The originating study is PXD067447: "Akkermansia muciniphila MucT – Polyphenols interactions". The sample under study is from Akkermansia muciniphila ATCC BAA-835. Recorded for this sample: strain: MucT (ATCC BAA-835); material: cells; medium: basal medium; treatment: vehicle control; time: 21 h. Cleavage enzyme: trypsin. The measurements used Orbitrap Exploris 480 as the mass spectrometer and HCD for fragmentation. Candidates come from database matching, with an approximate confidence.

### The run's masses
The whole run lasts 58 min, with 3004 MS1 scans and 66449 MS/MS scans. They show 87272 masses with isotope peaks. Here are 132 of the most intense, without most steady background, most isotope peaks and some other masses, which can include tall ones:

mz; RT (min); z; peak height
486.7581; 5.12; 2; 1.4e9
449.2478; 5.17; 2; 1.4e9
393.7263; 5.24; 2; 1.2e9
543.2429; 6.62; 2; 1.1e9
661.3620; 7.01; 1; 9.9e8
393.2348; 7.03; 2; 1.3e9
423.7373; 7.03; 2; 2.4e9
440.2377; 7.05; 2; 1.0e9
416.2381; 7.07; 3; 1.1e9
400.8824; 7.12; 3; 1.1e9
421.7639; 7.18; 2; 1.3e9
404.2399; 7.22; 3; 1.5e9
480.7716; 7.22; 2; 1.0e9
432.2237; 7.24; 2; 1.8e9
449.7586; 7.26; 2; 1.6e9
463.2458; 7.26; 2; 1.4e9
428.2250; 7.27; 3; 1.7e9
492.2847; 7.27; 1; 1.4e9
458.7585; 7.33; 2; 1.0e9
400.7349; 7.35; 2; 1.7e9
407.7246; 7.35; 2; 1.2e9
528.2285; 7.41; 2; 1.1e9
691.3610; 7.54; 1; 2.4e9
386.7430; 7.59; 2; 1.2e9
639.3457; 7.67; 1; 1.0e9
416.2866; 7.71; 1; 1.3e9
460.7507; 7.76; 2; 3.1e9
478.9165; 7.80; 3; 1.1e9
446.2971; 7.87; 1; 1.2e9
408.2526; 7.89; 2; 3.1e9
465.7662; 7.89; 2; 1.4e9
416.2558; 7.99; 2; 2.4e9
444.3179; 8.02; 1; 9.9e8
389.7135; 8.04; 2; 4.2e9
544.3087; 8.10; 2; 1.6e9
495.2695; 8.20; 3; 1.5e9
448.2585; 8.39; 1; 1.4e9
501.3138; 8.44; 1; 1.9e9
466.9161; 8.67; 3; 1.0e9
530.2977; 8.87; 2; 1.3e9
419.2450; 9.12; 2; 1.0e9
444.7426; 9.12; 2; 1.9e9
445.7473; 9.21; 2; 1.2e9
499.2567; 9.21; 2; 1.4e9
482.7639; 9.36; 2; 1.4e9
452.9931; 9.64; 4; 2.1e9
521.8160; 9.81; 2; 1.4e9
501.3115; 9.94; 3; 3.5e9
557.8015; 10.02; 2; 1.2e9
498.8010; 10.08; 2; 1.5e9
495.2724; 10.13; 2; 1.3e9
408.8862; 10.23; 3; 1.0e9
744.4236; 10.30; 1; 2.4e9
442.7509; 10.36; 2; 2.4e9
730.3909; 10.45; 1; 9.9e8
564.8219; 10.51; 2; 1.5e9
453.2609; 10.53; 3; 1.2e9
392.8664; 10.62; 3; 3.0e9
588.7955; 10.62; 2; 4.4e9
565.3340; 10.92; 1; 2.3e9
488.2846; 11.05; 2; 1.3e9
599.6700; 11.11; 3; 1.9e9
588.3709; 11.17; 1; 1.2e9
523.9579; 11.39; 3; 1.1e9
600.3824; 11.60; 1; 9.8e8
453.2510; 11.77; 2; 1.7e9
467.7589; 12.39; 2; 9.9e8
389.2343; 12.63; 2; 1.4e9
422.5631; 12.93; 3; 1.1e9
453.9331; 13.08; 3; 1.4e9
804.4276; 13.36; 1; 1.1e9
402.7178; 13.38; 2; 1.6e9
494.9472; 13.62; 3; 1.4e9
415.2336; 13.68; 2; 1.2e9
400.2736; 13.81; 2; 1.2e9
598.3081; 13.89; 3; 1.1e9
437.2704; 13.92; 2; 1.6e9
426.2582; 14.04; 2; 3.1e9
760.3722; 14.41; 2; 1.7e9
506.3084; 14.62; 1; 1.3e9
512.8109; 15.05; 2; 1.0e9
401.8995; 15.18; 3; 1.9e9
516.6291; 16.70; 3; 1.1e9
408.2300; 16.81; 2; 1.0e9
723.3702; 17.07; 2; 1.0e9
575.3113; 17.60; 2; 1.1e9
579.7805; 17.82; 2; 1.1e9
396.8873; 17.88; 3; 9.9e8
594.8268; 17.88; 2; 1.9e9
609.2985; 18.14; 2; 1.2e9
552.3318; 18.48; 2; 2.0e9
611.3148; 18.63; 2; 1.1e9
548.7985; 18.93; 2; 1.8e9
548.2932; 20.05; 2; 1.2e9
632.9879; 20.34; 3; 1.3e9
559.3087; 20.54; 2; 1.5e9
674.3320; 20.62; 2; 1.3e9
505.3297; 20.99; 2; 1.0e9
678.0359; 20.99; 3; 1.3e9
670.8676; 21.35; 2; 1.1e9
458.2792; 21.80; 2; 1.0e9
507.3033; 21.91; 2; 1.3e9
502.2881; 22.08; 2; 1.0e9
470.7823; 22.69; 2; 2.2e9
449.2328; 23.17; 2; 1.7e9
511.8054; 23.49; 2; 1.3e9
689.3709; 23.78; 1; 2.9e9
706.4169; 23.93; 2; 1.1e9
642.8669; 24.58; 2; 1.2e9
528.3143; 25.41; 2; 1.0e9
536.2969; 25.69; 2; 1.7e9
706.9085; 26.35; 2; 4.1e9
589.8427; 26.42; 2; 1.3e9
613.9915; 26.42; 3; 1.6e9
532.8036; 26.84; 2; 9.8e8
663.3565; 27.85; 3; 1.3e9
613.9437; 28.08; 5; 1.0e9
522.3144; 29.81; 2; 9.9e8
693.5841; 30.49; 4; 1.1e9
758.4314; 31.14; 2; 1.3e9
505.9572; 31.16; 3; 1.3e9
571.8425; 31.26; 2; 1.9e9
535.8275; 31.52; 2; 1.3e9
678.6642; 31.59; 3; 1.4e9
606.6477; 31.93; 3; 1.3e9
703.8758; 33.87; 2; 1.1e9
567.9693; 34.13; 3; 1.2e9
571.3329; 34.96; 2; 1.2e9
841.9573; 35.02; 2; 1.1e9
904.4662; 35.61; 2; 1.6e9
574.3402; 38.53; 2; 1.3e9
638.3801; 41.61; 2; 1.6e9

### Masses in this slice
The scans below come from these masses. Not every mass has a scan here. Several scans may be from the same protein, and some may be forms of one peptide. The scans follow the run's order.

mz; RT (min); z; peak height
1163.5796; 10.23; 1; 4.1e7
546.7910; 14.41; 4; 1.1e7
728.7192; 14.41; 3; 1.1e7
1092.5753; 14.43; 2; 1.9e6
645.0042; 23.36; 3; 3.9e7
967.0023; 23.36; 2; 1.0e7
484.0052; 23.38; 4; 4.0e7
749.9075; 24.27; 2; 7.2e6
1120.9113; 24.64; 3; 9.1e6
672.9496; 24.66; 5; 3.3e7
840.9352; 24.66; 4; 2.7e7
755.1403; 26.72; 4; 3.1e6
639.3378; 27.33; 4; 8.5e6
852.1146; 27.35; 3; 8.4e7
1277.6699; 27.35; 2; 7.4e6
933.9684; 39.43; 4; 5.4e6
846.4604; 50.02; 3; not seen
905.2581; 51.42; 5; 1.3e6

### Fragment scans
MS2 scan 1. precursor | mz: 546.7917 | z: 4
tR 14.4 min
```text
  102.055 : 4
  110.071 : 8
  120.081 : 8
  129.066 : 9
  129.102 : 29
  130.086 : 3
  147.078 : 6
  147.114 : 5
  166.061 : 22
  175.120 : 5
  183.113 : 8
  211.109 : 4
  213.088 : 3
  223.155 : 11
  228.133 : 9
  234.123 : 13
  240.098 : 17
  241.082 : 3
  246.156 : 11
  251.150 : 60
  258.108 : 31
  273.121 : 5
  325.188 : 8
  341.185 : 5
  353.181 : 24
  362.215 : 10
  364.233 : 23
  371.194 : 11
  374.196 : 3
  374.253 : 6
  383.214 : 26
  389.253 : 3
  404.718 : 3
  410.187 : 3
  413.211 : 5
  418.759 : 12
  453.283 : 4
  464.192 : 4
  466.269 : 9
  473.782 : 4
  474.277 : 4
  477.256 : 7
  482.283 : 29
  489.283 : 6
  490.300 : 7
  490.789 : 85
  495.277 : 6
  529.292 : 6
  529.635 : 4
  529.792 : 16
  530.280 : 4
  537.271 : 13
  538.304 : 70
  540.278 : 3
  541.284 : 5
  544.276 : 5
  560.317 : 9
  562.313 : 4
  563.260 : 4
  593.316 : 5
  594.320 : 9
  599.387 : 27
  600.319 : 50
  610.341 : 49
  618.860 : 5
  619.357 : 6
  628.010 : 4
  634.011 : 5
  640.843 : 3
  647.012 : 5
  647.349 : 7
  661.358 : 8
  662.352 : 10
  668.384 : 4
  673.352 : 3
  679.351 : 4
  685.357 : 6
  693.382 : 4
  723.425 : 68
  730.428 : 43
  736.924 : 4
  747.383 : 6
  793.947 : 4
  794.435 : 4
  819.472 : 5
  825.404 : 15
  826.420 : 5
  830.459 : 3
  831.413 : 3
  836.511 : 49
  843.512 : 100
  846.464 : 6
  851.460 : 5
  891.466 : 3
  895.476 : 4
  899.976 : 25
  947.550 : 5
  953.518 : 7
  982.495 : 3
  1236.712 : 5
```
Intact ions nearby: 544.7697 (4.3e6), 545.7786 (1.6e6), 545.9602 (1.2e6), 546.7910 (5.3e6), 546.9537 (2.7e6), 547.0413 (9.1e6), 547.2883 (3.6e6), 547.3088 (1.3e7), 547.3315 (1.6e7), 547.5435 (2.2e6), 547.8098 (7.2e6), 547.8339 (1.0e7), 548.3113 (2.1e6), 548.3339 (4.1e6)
What each peak is: 147.11 y_1, 490.30 y_5, 662.35 y_7, 825.40 y_8, 413.21 y_8^2, 953.52 y_9, 477.26 y_9^2, 562.31 y_11^2, 1236.71 y_12, 618.86 y_12^2, 668.38 y_13^2, 736.92 y_14^2, 793.95 y_15^2, 529.64 y_15^3, 851.46 y_16^2, 899.98 y_17^2, 600.32 y_17^3, 634.01 y_18^3, 228.13 b_2, 129.10 y_1-H2O, 130.09 y_1-NH3, 610.34 y_12-NH3^2, 891.47 y_17-NH3^2, 211.11 b_2-NH3, 110.07 imm(H), 619.36 y_12^2 iso1
Peptide: LNGTPDNHVLAVKYGDKGASK
Probability: 0.99
Other contenders: n/a
Source protein: Verru_Chthon cassette protein A (Amuc_0172, B2ULX2)
Looks chimeric with: IHIMPIGGKK [z=2] - 251.15 b_2, 389.25 y_4, 495.28 b_4, 599.39 y_6, 730.43 y_7, 843.51 y_8, 947.55 b_9

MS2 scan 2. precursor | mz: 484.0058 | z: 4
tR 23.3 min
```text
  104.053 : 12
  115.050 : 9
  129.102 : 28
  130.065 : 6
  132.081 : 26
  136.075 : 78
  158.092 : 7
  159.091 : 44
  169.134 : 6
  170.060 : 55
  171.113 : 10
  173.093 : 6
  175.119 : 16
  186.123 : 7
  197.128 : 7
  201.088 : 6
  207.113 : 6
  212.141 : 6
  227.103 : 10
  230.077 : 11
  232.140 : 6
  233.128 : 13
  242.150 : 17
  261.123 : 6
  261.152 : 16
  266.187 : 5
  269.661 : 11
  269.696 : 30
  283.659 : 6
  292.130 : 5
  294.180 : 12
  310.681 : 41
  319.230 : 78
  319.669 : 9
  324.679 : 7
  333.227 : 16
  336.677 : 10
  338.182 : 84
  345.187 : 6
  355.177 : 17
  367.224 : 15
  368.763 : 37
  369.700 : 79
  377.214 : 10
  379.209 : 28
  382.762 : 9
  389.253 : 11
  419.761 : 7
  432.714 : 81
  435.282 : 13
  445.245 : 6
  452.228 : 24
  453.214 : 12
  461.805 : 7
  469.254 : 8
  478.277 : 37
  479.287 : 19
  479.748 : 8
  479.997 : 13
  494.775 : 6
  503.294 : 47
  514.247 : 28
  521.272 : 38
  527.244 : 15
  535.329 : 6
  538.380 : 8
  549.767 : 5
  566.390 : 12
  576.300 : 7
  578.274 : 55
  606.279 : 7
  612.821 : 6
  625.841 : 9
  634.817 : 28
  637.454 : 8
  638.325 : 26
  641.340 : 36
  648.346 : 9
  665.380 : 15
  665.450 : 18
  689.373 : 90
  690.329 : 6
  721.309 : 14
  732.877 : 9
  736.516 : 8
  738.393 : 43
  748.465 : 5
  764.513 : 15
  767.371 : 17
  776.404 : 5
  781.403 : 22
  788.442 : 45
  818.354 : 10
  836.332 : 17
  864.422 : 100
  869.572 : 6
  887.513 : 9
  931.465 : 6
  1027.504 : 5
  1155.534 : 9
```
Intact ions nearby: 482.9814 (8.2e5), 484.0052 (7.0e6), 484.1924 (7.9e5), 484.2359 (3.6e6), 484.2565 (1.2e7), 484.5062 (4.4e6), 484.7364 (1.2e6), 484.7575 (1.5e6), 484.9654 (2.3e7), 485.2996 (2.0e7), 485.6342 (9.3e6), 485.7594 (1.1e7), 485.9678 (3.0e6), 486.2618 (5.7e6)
What each peak is: 175.12 y_1, 338.18 y_2, 453.21 y_3, 638.33 y_5, 319.67 y_5^2, 767.37 y_6, 864.42 y_7, 432.71 y_7^2, 514.25 y_8^2, 549.77 y_9^2, 1155.53 y_10, 578.27 y_10^2, 634.82 y_11^2, 732.88 y_13^2, 781.40 y_14^2, 521.27 y_14^3, 469.25 b_4, 283.66 b_5^2, 665.38 b_6, 648.35 b_12^2, 158.09 y_1-NH3, 355.18 b_3-NH3, 452.23 b_4-NH3, 324.68 b_6-NH3^2, 445.25 b_9-NH3^2, 479.75 precursor-NH3^4, 242.15 int. IGA, 292.13 int. GAY, 294.18 int. PPV, 527.24 int. PEGKD, 136.08 imm(Y), 159.09 imm(W), 480.00 precursor-NH3^4 iso1
Peptide: WGKPPVIGAYPEGKDYR
Probability: 0.99
Other contenders: n/a
Source protein: Verru_Chthon cassette protein A (Amuc_0172, B2ULX2)
Looks chimeric with: ARKPIVVWNITR [z=3] - 389.25 y_3, 503.29 y_4, 665.45 b_6, 689.37 y_5, 764.51 b_7, 788.44 y_6, 887.51 y_7

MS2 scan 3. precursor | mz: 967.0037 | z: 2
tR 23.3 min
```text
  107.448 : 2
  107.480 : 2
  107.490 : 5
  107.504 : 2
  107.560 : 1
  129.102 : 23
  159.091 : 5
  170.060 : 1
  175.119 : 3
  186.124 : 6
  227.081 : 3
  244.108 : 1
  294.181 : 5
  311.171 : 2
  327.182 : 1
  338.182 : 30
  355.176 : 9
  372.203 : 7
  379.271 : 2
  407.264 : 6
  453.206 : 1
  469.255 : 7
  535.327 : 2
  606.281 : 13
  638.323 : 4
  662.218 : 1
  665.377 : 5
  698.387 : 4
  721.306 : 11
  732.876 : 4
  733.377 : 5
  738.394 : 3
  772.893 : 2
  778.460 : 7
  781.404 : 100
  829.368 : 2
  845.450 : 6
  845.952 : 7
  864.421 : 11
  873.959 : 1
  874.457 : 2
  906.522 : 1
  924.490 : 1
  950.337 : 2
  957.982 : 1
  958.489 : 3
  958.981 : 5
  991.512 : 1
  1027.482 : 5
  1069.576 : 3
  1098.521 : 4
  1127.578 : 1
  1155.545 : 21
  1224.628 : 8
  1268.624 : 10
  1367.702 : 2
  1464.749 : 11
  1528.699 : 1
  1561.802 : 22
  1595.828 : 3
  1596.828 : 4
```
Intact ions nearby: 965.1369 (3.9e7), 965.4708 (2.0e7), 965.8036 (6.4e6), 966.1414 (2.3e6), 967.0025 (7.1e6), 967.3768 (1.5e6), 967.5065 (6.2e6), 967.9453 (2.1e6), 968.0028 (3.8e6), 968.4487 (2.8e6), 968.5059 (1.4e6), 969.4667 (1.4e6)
The same neutral mass as scan 2, in a different charge state and at about the same time. The peaks in common include scan 2's y_1, y_2, y_3, y_5, y_7, y_10, y_13^2 and y_14^2.
What each peak is: 175.12 y_1, 338.18 y_2, 453.21 y_3, 638.32 y_5, 864.42 y_7, 1027.48 y_8, 1098.52 y_9, 1155.55 y_10, 1268.62 y_11, 1367.70 y_12, 1464.75 y_13, 732.88 y_13^2, 1561.80 y_14, 781.40 y_14^2, 845.45 y_15^2, 873.96 y_16^2, 244.11 b_2, 372.20 b_3, 469.26 b_4, 665.38 b_6, 778.46 b_7, 906.52 b_9, 1069.58 b_10, 1595.83 b_15, 772.89 y_14-NH3^2, 355.18 b_3-NH3, 958.49 precursor-NH3^2, 186.12 int. GK, 294.18 int. PPV, 407.26 int. PPVI, 535.33 int. PPVIGA, 159.09 imm(W), 733.38 y_13^2 iso1, 845.95 y_15^2 iso1, 874.46 y_16^2 iso1, 1596.83 b_15 iso1
Peptide: WGKPPVIGAYPEGKDYR
Probability: 0.99
Other contenders: n/a
Source protein: Verru_Chthon cassette protein A (Amuc_0172, B2ULX2)

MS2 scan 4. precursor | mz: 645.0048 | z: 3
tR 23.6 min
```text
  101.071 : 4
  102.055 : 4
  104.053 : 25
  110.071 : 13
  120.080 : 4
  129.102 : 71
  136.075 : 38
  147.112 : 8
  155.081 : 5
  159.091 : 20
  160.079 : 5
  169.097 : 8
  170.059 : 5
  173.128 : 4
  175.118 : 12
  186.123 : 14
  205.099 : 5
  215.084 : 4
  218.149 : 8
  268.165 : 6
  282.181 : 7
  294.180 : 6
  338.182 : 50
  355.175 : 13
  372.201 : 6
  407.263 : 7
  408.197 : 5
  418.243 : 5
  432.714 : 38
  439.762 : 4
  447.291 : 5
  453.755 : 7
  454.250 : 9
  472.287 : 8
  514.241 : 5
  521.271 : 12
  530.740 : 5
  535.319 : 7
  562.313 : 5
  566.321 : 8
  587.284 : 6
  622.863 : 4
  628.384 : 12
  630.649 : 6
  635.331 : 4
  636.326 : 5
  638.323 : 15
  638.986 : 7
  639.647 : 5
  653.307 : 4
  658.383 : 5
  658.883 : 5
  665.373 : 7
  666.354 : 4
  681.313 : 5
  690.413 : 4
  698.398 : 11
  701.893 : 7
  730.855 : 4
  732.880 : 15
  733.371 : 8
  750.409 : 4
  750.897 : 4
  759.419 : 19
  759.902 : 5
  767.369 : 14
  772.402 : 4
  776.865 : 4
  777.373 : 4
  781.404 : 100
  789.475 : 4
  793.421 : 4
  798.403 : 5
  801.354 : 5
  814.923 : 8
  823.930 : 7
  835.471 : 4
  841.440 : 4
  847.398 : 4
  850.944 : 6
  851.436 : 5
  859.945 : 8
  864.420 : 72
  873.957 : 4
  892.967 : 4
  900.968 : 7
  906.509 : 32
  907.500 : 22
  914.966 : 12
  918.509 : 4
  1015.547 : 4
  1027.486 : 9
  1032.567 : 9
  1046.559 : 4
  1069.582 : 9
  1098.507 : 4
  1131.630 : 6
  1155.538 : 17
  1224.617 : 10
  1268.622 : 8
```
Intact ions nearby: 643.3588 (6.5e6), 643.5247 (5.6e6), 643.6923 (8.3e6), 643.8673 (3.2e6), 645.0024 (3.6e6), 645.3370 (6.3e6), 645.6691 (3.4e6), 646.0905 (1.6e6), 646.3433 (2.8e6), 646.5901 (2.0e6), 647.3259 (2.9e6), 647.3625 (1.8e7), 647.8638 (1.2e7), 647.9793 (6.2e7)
The same neutral mass as scan 3, at another charge and at about the same time. Recurring here: scan 3's y_7, y_8, y_9, y_10, y_11, y_13^2, y_14^2 and y_16^2.
What each peak is: 175.12 y_1, 338.18 y_2, 638.32 y_5, 767.37 y_6, 864.42 y_7, 432.71 y_7^2, 1027.49 y_8, 514.24 y_8^2, 1098.51 y_9, 1155.54 y_10, 1268.62 y_11, 732.88 y_13^2, 781.40 y_14^2, 521.27 y_14^3, 873.96 y_16^2, 372.20 b_3, 665.37 b_6, 835.47 b_8, 418.24 b_8^2, 906.51 b_9, 453.76 b_9^2, 1069.58 b_10, 798.40 b_15^2, 847.40 y_7-NH3, 772.40 y_14-H2O^2, 355.18 b_3-NH3, 186.12 int. GK, 294.18 int. PPV, 407.26 int. PPVI, 535.32 int. PPVIGA, 102.06 imm(E), 136.08 imm(Y), 159.09 imm(W)
Peptide: WGKPPVIGAYPEGKDYR
Probability: 0.99
Other contenders: n/a
Source protein: Verru_Chthon cassette protein A (Amuc_0172, B2ULX2)

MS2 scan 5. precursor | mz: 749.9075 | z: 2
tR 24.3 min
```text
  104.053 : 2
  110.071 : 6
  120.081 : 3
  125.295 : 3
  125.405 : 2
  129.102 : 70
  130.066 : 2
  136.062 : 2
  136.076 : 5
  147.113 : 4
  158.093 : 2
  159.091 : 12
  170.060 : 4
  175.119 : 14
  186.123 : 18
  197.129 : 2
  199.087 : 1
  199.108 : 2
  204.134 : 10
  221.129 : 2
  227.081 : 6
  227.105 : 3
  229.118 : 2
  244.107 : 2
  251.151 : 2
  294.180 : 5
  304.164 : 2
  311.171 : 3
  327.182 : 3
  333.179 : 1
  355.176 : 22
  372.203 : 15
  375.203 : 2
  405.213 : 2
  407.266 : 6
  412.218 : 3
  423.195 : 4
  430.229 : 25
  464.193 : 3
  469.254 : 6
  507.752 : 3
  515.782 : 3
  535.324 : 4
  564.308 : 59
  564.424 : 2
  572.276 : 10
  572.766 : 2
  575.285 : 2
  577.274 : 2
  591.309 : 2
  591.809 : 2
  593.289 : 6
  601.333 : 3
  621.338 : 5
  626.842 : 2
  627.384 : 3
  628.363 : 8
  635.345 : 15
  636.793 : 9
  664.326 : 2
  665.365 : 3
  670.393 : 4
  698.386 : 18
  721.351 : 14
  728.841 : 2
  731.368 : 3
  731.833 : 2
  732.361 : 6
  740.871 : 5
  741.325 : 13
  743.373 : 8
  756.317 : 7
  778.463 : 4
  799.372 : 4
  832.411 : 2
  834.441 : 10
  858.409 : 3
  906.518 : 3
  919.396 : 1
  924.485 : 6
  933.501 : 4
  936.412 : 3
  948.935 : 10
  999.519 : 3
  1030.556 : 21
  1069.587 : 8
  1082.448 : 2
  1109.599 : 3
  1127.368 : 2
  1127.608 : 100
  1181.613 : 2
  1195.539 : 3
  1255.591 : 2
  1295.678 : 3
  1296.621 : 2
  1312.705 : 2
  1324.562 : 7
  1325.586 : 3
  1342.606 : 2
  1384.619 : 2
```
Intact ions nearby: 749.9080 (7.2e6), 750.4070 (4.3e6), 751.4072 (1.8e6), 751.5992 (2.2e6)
Against scan 4, the neutral mass is about 434.19 Da lighter. Shared peaks include that scan's b_3, b_9 and b_10. Moved by the same mass: scan 4's y_5 to 204.13 (y_2 here), y_6 to 333.18 (y_3 here), y_7 to 430.23 (y_4 here), y_8 to 593.29 (y_5 here), y_9 to 664.33 (y_6 here).
What each peak is: 147.11 y_1, 204.13 y_2, 333.18 y_3, 430.23 y_4, 593.29 y_5, 664.33 y_6, 721.35 y_7, 834.44 y_8, 933.50 y_9, 1030.56 y_10, 515.78 y_10^2, 1127.61 y_11, 564.31 y_11^2, 628.36 y_12^2, 244.11 b_2, 372.20 b_3, 469.25 b_4, 778.46 b_7, 906.52 b_9, 1069.59 b_10, 1295.68 b_12, 129.10 y_1-H2O, 186.12 y_2-H2O, 412.22 y_4-H2O, 575.29 y_5-H2O, 1109.60 y_11-H2O, 355.18 b_3-NH3, 197.13 int. PV, 199.11 int. PE-CO, 227.11 int. PE, 294.18 int. PPV, 405.21 int. IGAY, 407.27 int. PPVI, 535.32 int. PPVIGA, 601.33 int. PVIGAY, 136.08 imm(Y), 159.09 imm(W)
Peptide: WGKPPVIGAYPEGK
Probability: 0.99
Other contenders: n/a
Source protein: Verru_Chthon cassette protein A (Amuc_0172, B2ULX2)

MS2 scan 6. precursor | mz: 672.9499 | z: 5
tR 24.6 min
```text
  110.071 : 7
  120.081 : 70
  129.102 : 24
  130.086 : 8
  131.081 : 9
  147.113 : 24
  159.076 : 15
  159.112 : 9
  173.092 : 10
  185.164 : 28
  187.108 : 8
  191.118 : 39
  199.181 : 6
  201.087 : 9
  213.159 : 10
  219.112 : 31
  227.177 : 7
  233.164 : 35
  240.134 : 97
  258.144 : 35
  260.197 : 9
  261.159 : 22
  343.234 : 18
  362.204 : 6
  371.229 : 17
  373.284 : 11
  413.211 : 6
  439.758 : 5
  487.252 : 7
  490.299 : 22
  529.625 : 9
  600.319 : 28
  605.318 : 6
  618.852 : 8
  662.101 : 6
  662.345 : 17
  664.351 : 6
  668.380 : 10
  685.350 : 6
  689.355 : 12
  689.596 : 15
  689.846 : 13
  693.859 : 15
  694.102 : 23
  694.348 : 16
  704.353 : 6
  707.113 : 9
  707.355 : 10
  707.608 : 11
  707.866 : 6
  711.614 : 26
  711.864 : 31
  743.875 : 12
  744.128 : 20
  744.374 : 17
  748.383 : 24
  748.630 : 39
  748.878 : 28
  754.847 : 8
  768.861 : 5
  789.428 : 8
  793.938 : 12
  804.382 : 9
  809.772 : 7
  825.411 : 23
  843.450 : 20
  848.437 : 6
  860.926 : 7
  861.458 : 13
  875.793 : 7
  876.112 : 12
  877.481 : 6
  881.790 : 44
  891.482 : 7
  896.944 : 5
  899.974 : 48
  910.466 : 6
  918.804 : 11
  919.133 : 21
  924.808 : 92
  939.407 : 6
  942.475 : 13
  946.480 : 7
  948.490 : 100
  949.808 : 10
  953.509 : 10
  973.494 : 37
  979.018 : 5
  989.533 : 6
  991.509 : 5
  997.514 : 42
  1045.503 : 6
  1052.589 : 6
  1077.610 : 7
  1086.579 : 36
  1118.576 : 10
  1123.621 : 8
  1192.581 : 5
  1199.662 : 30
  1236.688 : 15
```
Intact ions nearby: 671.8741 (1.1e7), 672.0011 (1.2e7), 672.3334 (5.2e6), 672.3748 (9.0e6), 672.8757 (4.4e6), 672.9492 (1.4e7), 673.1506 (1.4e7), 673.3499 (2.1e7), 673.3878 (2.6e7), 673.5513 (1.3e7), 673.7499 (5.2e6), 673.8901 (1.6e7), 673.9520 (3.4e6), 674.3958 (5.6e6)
Compared with scan 1, this peptide measures about 1176.58 Da heavier. Recurring here: scan 1's y_9, y_12, y_12^2, y_13^2, y_15^2, y_15^3, y_17^2 and y_17^3.
What each peak is: 147.11 y_1, 362.20 y_4, 490.30 y_5, 605.32 y_6, 662.35 y_7, 825.41 y_8, 413.21 y_8^2, 953.51 y_9, 1052.59 y_10, 1123.62 y_11, 1236.69 y_12, 618.85 y_12^2, 668.38 y_13^2, 793.94 y_15^2, 529.63 y_15^3, 899.97 y_17^2, 600.32 y_17^3, 979.02 y_19^2, 809.77 y_23^3, 843.45 y_24^3, 881.79 y_25^3, 924.81 y_26^3, 948.49 y_27^3, 997.51 y_28^3, 159.08 b_2, 258.14 b_3, 371.23 b_4, 129.10 y_1-H2O, 130.09 y_1-NH3, 173.09 y_4-NH3^2, 240.13 b_3-H2O, 693.86 b_13-H2O^2, 694.35 b_13-NH3^2, 131.08 a_2, 343.23 a_4, 185.16 int. VI-CO, 191.12 int. FA-CO, 201.09 int. AE, 213.16 int. VI, 219.11 int. FA, 233.16 int. IF-CO, 261.16 int. IF, 110.07 imm(H), 120.08 imm(F)
Peptide: ASVIFAEDTSRLNGTPDNHVLAVKYGDKGASK
Probability: 0.99
Other contenders: n/a
Source protein: Verru_Chthon cassette protein A (Amuc_0172, B2ULX2)
Looks chimeric with: SVTRTEALDLIK [z=2] - 187.11 b_2, 260.20 y_2, 373.28 y_3, 973.49 b_9, 1086.58 b_10, 1199.66 b_11

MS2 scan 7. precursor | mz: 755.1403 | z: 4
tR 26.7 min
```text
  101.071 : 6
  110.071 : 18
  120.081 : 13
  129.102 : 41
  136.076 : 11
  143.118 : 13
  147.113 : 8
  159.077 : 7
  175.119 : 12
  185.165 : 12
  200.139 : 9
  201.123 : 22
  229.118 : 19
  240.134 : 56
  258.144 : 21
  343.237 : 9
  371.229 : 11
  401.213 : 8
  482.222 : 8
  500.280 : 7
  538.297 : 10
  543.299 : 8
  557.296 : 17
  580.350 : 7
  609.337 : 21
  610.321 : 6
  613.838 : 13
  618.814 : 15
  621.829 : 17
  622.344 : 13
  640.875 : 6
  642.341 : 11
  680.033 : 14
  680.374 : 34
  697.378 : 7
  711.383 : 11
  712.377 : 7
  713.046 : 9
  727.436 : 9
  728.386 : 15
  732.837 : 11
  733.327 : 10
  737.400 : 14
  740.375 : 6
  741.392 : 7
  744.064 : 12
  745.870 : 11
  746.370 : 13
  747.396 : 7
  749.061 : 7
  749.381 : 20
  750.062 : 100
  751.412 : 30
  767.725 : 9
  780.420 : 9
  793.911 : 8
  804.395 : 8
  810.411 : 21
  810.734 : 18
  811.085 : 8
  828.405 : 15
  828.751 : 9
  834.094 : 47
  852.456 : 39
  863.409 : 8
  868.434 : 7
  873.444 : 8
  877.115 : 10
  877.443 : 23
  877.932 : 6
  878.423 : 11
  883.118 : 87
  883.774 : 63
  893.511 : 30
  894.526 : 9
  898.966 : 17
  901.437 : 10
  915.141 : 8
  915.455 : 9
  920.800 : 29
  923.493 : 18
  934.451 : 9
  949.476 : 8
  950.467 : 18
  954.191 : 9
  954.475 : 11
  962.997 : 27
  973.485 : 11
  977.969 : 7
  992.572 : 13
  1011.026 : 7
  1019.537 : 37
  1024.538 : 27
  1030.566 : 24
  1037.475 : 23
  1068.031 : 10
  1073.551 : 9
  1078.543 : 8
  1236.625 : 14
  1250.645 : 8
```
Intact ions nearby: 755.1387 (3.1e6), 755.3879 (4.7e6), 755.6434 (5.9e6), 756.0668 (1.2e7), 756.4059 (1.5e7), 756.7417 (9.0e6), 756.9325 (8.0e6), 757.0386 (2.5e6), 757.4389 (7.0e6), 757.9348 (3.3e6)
Relative to scan 6, the neutral mass is about 343.18 Da lighter. Recurring here: that scan's b_2, b_3, b_4 and y_1. Shifted by that mass, divided by the ion's charge: scan 6's y_8 to 482.22 (y_4 here), y_9 to 610.32 (y_5 here), y_12 to 893.51 (y_8 here), y_15^2 to 622.34 (y_11^2 here), y_17^2 to 728.39 (y_13^2 here).
What each peak is: 147.11 y_1, 482.22 y_4, 610.32 y_5, 780.42 y_7, 893.51 y_8, 992.57 y_9, 622.34 y_11^2, 728.39 y_13^2, 810.41 y_22^3, 1250.65 y_23^2, 834.09 y_23^3, 883.12 y_24^3, 920.80 y_25^3, 159.08 b_2, 258.14 b_3, 371.23 b_4, 934.45 b_9, 129.10 y_1-H2O, 613.84 y_11-NH3^2, 240.13 b_3-H2O, 500.28 b_5-H2O, 343.24 a_4, 110.07 imm(H), 120.08 imm(F), 136.08 imm(Y)
Peptide: ASVIFAEDTSRLNGTPDNHVLAVKYGDK
Probability: 0.99
Other contenders: n/a
Source protein: Verru_Chthon cassette protein A (Amuc_0172, B2ULX2)
Looks chimeric with: EVIQFREKPDTATAAAYLSR [z=3] - 175.12 y_1, 229.12 b_2, 538.30 y_4, 609.34 y_5, 680.37 y_6, 751.41 y_7, 852.46 y_8, 923.49 y_9, 1024.54 y_10, 1030.57 b_8, 1236.63 y_12

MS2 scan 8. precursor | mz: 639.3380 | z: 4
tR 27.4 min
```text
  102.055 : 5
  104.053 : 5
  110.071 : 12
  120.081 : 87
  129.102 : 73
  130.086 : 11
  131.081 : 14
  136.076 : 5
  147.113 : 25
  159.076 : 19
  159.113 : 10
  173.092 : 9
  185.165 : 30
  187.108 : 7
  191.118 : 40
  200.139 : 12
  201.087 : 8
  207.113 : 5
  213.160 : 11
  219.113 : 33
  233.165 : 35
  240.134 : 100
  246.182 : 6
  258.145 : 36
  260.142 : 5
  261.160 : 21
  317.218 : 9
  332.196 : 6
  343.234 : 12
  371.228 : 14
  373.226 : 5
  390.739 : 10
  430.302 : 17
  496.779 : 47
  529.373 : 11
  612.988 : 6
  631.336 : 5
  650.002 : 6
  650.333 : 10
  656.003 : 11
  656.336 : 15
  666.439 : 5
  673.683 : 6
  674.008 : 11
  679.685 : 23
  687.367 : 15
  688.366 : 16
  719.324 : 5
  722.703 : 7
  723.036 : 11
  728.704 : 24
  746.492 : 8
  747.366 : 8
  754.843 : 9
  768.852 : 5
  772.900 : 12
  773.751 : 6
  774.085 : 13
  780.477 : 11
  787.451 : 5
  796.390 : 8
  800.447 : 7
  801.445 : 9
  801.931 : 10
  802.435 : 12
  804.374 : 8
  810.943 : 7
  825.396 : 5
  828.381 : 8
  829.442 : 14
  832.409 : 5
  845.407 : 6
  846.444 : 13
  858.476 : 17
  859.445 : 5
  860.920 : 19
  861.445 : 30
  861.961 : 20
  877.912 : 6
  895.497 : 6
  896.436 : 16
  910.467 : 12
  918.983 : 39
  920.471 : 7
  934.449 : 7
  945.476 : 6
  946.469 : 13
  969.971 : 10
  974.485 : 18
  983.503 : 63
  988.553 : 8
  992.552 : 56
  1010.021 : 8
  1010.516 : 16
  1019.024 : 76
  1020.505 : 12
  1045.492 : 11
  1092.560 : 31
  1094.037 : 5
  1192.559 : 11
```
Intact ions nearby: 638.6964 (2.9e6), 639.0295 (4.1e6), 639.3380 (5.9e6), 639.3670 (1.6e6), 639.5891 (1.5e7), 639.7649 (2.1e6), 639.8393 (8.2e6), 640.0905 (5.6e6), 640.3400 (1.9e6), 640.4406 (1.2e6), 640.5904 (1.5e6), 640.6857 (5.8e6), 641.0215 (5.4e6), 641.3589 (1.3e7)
Against scan 7, the neutral mass is about 463.21 Da lighter. Shared peaks include scan 7's b_2, b_3, b_4, b_9 and y_1. Shifted by that mass, divided by the ion's charge: that scan's y_7 to 317.22 (y_3 here), y_8 to 430.30 (y_4 here), y_9 to 529.37 (y_5 here), y_11^2 to 390.74 (y_7^2 here), y_13^2 to 496.78 (y_9^2 here).
What each peak is: 147.11 y_1, 246.18 y_2, 317.22 y_3, 159.11 y_3^2, 430.30 y_4, 529.37 y_5, 780.48 y_7, 390.74 y_7^2, 895.50 y_8, 992.55 y_9, 496.78 y_9^2, 810.94 y_15^2, 918.98 y_17^2, 612.99 y_17^3, 983.50 y_18^2, 656.00 y_18^3, 1019.02 y_19^2, 679.69 y_19^3, 1092.56 y_20^2, 728.70 y_20^3, 159.08 b_2, 258.15 b_3, 371.23 b_4, 934.45 b_9, 129.10 y_1-H2O, 130.09 y_1-NH3, 801.93 y_15-H2O^2, 802.44 y_15-NH3^2, 910.47 y_17-NH3^2, 974.49 y_18-H2O^2, 1010.02 y_19-H2O^2, 1010.52 y_19-NH3^2, 240.13 b_3-H2O, 131.08 a_2, 343.23 a_4, 173.09 int. AE-CO, 185.17 int. VI-CO, 187.11 int. SV, 191.12 int. FA-CO, 201.09 int. AE, 213.16 int. VI, 219.11 int. FA, 233.17 int. IF-CO, 261.16 int. IF, 332.20 int. IFA, 102.06 imm(E), 110.07 imm(H), 120.08 imm(F), 656.34 y_18^3 iso1
Peptide: ASVIFAEDTSRLNGTPDNHVLAVK
Probability: 0.99
Other contenders: n/a
Source protein: Verru_Chthon cassette protein A (Amuc_0172, B2ULX2)

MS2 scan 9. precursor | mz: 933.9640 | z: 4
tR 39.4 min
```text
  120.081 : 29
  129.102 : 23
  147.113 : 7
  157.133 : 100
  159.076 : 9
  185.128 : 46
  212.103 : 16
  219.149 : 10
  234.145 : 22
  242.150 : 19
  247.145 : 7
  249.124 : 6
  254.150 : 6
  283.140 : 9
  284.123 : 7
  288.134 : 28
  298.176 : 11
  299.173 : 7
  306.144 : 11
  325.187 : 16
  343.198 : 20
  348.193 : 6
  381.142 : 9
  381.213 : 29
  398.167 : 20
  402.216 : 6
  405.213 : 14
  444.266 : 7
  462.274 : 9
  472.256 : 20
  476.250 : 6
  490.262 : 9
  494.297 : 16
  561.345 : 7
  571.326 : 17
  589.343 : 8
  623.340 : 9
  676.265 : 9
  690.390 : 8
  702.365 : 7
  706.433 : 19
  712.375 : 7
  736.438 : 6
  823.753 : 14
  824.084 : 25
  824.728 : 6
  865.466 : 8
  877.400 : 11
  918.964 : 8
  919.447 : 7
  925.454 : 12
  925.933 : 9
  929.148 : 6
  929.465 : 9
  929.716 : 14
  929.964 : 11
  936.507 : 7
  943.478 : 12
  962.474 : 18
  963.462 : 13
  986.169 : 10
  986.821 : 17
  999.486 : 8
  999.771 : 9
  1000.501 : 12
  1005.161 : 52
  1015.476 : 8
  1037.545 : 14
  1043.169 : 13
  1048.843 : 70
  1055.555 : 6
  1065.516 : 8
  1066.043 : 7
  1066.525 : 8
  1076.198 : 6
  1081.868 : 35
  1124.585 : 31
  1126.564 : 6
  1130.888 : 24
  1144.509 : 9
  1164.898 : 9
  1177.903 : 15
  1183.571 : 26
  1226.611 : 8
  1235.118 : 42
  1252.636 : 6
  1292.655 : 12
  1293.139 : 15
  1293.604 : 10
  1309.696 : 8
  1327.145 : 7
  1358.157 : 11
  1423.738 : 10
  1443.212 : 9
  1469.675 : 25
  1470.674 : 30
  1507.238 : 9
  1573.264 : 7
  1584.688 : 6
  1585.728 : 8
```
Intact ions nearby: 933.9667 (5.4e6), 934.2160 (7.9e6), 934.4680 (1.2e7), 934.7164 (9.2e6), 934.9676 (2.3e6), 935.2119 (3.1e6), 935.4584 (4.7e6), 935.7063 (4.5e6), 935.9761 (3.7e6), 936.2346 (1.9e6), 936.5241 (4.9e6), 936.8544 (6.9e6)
What each peak is: 147.11 y_1, 234.15 y_2, 381.21 y_3, 494.30 y_4, 623.34 y_5, 865.47 y_7, 936.51 y_8, 1037.55 y_9, 1124.59 y_10, 1309.70 y_12, 1423.74 y_13, 712.38 y_13^2, 1065.52 y_20^2, 1235.12 y_23^2, 823.75 y_23^3, 1358.16 y_25^2, 943.48 y_26^3, 1443.21 y_27^2, 962.47 y_27^3, 986.17 y_28^3, 1507.24 y_29^2, 1005.16 y_29^3, 1048.84 y_30^3, 1081.87 y_31^3, 1130.89 y_32^3, 1183.57 y_34^3, 185.13 b_2, 242.15 b_3, 343.20 b_4, 490.26 b_5, 589.34 b_6, 129.10 y_1-H2O, 1226.61 y_23-NH3^2, 325.19 b_4-H2O, 472.26 b_5-H2O, 571.33 b_6-H2O, 702.37 b_7-H2O, 157.13 a_2, 462.27 a_5, 929.47 precursor-H2O^4, 929.72 precursor-NH3^4, 159.08 int. GT, 219.15 int. FV-CO, 247.15 int. FV, 249.12 int. TF, 288.13 int. GTF-H2O, 299.17 int. GAGL, 306.14 int. GTF, 348.19 int. TFV, 405.21 int. GTFV, 120.08 imm(F), 824.08 y_23^3 iso1, 929.96 precursor-NH3^4 iso1
Peptide: ALGTFVMGAGLMDPNKMNSSSSLNGKSTAEIEIFSK
Probability: 0.99
Other contenders: n/a
Source protein: Verru_Chthon cassette protein A (Amuc_0172, B2ULX2)
Looks chimeric with: NPADPDLEETMFQFGR [z=2] - 212.10 b_2, 283.14 b_3, 398.17 b_4, 1144.51 y_9, 1469.68 y_12

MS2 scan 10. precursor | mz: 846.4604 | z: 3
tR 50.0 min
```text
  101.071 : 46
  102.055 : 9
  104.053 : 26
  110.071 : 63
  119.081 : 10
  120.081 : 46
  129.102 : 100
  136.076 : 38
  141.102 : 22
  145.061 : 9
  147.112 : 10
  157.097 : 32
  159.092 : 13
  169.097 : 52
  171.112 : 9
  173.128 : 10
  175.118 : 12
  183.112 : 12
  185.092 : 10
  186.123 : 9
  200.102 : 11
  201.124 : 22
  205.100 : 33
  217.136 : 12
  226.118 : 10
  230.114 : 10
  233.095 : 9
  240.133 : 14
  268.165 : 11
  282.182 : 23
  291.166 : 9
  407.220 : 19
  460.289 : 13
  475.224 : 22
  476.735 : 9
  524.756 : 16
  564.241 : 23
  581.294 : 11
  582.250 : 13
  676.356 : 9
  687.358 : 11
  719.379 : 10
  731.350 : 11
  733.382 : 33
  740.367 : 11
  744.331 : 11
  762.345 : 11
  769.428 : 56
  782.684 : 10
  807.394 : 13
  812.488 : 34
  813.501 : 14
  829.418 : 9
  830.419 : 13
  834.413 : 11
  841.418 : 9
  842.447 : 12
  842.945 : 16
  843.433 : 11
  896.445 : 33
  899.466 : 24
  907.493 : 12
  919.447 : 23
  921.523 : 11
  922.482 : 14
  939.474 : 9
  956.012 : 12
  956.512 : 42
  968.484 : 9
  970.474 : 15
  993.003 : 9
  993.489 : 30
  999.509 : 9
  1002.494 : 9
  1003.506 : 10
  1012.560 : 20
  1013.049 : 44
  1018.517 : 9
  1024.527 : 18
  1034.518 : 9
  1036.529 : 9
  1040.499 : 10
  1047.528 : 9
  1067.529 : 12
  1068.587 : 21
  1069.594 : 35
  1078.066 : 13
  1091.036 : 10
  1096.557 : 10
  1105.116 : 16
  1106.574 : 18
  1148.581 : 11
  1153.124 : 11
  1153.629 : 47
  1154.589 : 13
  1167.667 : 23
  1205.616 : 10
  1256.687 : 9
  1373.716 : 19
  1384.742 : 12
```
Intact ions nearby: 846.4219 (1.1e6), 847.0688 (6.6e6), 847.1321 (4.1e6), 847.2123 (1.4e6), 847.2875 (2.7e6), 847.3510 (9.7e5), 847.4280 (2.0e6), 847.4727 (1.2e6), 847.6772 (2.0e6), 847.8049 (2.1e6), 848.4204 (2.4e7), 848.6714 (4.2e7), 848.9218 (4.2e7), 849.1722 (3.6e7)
What each peak is: 147.11 y_1, 812.49 y_7, 842.45 y_14^2, 956.01 y_16^2, 1012.56 y_17^2, 1153.12 y_20^2, 233.10 b_2, 1154.59 b_10, 129.10 y_1-H2O, 205.10 a_2, 101.07 imm(Q), 102.06 imm(E), 104.05 imm(M), 159.09 imm(W), 842.95 y_14^2 iso1
Peptide: TMPAILNLNWGAWEKPLVDQIK
Probability: 0.90
Other contenders: n/a
Source protein: Verru_Chthon cassette protein A (Amuc_0172, B2ULX2)

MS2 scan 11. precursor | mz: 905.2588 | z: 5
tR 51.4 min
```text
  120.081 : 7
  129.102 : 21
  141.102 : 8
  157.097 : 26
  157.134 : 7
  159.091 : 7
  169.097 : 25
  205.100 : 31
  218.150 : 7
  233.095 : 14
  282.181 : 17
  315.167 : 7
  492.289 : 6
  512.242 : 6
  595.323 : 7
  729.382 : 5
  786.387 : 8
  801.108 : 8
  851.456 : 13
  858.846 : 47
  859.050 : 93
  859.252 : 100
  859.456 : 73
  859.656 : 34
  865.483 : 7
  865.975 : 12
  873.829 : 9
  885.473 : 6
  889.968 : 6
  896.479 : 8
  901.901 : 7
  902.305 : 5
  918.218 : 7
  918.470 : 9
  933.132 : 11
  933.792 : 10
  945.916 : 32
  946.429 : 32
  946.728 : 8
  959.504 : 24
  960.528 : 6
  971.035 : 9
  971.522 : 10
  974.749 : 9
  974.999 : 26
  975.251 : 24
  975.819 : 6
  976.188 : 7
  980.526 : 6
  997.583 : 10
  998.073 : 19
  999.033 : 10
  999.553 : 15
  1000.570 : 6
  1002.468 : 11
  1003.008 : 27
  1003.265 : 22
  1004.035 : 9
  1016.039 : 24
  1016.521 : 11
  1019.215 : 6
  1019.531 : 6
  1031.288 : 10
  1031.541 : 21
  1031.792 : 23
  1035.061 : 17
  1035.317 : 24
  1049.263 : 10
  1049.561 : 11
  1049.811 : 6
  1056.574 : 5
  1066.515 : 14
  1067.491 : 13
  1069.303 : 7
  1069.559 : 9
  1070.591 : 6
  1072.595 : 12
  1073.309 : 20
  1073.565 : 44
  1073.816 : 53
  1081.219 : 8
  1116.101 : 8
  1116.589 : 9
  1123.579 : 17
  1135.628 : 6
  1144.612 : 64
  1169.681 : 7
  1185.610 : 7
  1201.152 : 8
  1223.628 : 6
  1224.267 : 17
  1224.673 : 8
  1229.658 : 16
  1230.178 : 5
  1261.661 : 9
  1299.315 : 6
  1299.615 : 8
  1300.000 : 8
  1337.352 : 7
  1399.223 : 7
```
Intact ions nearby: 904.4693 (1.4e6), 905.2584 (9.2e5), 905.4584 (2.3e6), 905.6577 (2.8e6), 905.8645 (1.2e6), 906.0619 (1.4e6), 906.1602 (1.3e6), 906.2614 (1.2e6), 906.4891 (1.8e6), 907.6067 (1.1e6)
What each peak is: 218.15 y_2, 945.92 y_16^2, 1002.47 y_17^2, 1066.52 y_18^2, 1399.22 y_24^2, 933.13 y_24^3, 975.82 y_25^3, 1123.58 y_29^3, 1299.32 y_33^3, 858.85 y_37^5, 233.10 b_2, 129.10 y_1-H2O, 959.50 b_17-H2O^2, 205.10 a_2, 159.09 imm(W), 859.05 y_37^5 iso1, 859.25 y_37^5 iso2, 859.46 y_37^5 iso3
Peptide: TMPAILNLNWGAWEKPLVDQIKLPAEMWERNEGTNEEAK
Probability: 0.60
Other contenders: n/a
Source protein: Verru_Chthon cassette protein A (Amuc_0172, B2ULX2), if the peptide is right

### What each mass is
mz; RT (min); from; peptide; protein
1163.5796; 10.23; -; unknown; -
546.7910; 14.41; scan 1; LNGTPDNHVLAVKYGDKGASK; Verru_Chthon cassette protein A (B2ULX2)
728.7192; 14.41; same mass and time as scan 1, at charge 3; LNGTPDNHVLAVKYGDKGASK; Verru_Chthon cassette protein A (B2ULX2)
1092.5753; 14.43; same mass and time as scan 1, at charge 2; LNGTPDNHVLAVKYGDKGASK; Verru_Chthon cassette protein A (B2ULX2)
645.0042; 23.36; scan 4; WGKPPVIGAYPEGKDYR; Verru_Chthon cassette protein A (B2ULX2)
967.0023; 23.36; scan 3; WGKPPVIGAYPEGKDYR; Verru_Chthon cassette protein A (B2ULX2)
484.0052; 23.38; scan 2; WGKPPVIGAYPEGKDYR; Verru_Chthon cassette protein A (B2ULX2)
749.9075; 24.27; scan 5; WGKPPVIGAYPEGK; Verru_Chthon cassette protein A (B2ULX2)
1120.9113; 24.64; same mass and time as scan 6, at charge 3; ASVIFAEDTSRLNGTPDNHVLAVKYGDKGASK; Verru_Chthon cassette protein A (B2ULX2)
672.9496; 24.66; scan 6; ASVIFAEDTSRLNGTPDNHVLAVKYGDKGASK; Verru_Chthon cassette protein A (B2ULX2)
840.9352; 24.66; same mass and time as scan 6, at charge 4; ASVIFAEDTSRLNGTPDNHVLAVKYGDKGASK; Verru_Chthon cassette protein A (B2ULX2)
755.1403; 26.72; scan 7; ASVIFAEDTSRLNGTPDNHVLAVKYGDK; Verru_Chthon cassette protein A (B2ULX2)
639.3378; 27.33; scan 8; ASVIFAEDTSRLNGTPDNHVLAVK; Verru_Chthon cassette protein A (B2ULX2)
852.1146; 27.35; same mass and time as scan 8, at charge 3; ASVIFAEDTSRLNGTPDNHVLAVK; Verru_Chthon cassette protein A (B2ULX2)
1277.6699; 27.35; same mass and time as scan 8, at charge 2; ASVIFAEDTSRLNGTPDNHVLAVK; Verru_Chthon cassette protein A (B2ULX2)
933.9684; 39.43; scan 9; ALGTFVMGAGLMDPNKMNSSSSLNGKSTAEIEIFSK; Verru_Chthon cassette protein A (B2ULX2)
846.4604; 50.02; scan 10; TMPAILNLNWGAWEKPLVDQIK; Verru_Chthon cassette protein A (B2ULX2)
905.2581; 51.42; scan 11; TMPAILNLNWGAWEKPLVDQIKLPAEMWERNEGTNEEAK (uncertain); Verru_Chthon cassette protein A (B2ULX2), if the peptide is right

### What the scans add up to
- Scans 1, 2, 3, 4, 5, 6, 7, 8, 9 and 10: 8 peptides of Verru_Chthon cassette protein A (Amuc_0172, B2ULX2). These scans cover residues 640-729 and 770-786 of its 1299 residues. Scan 11 may belong here too.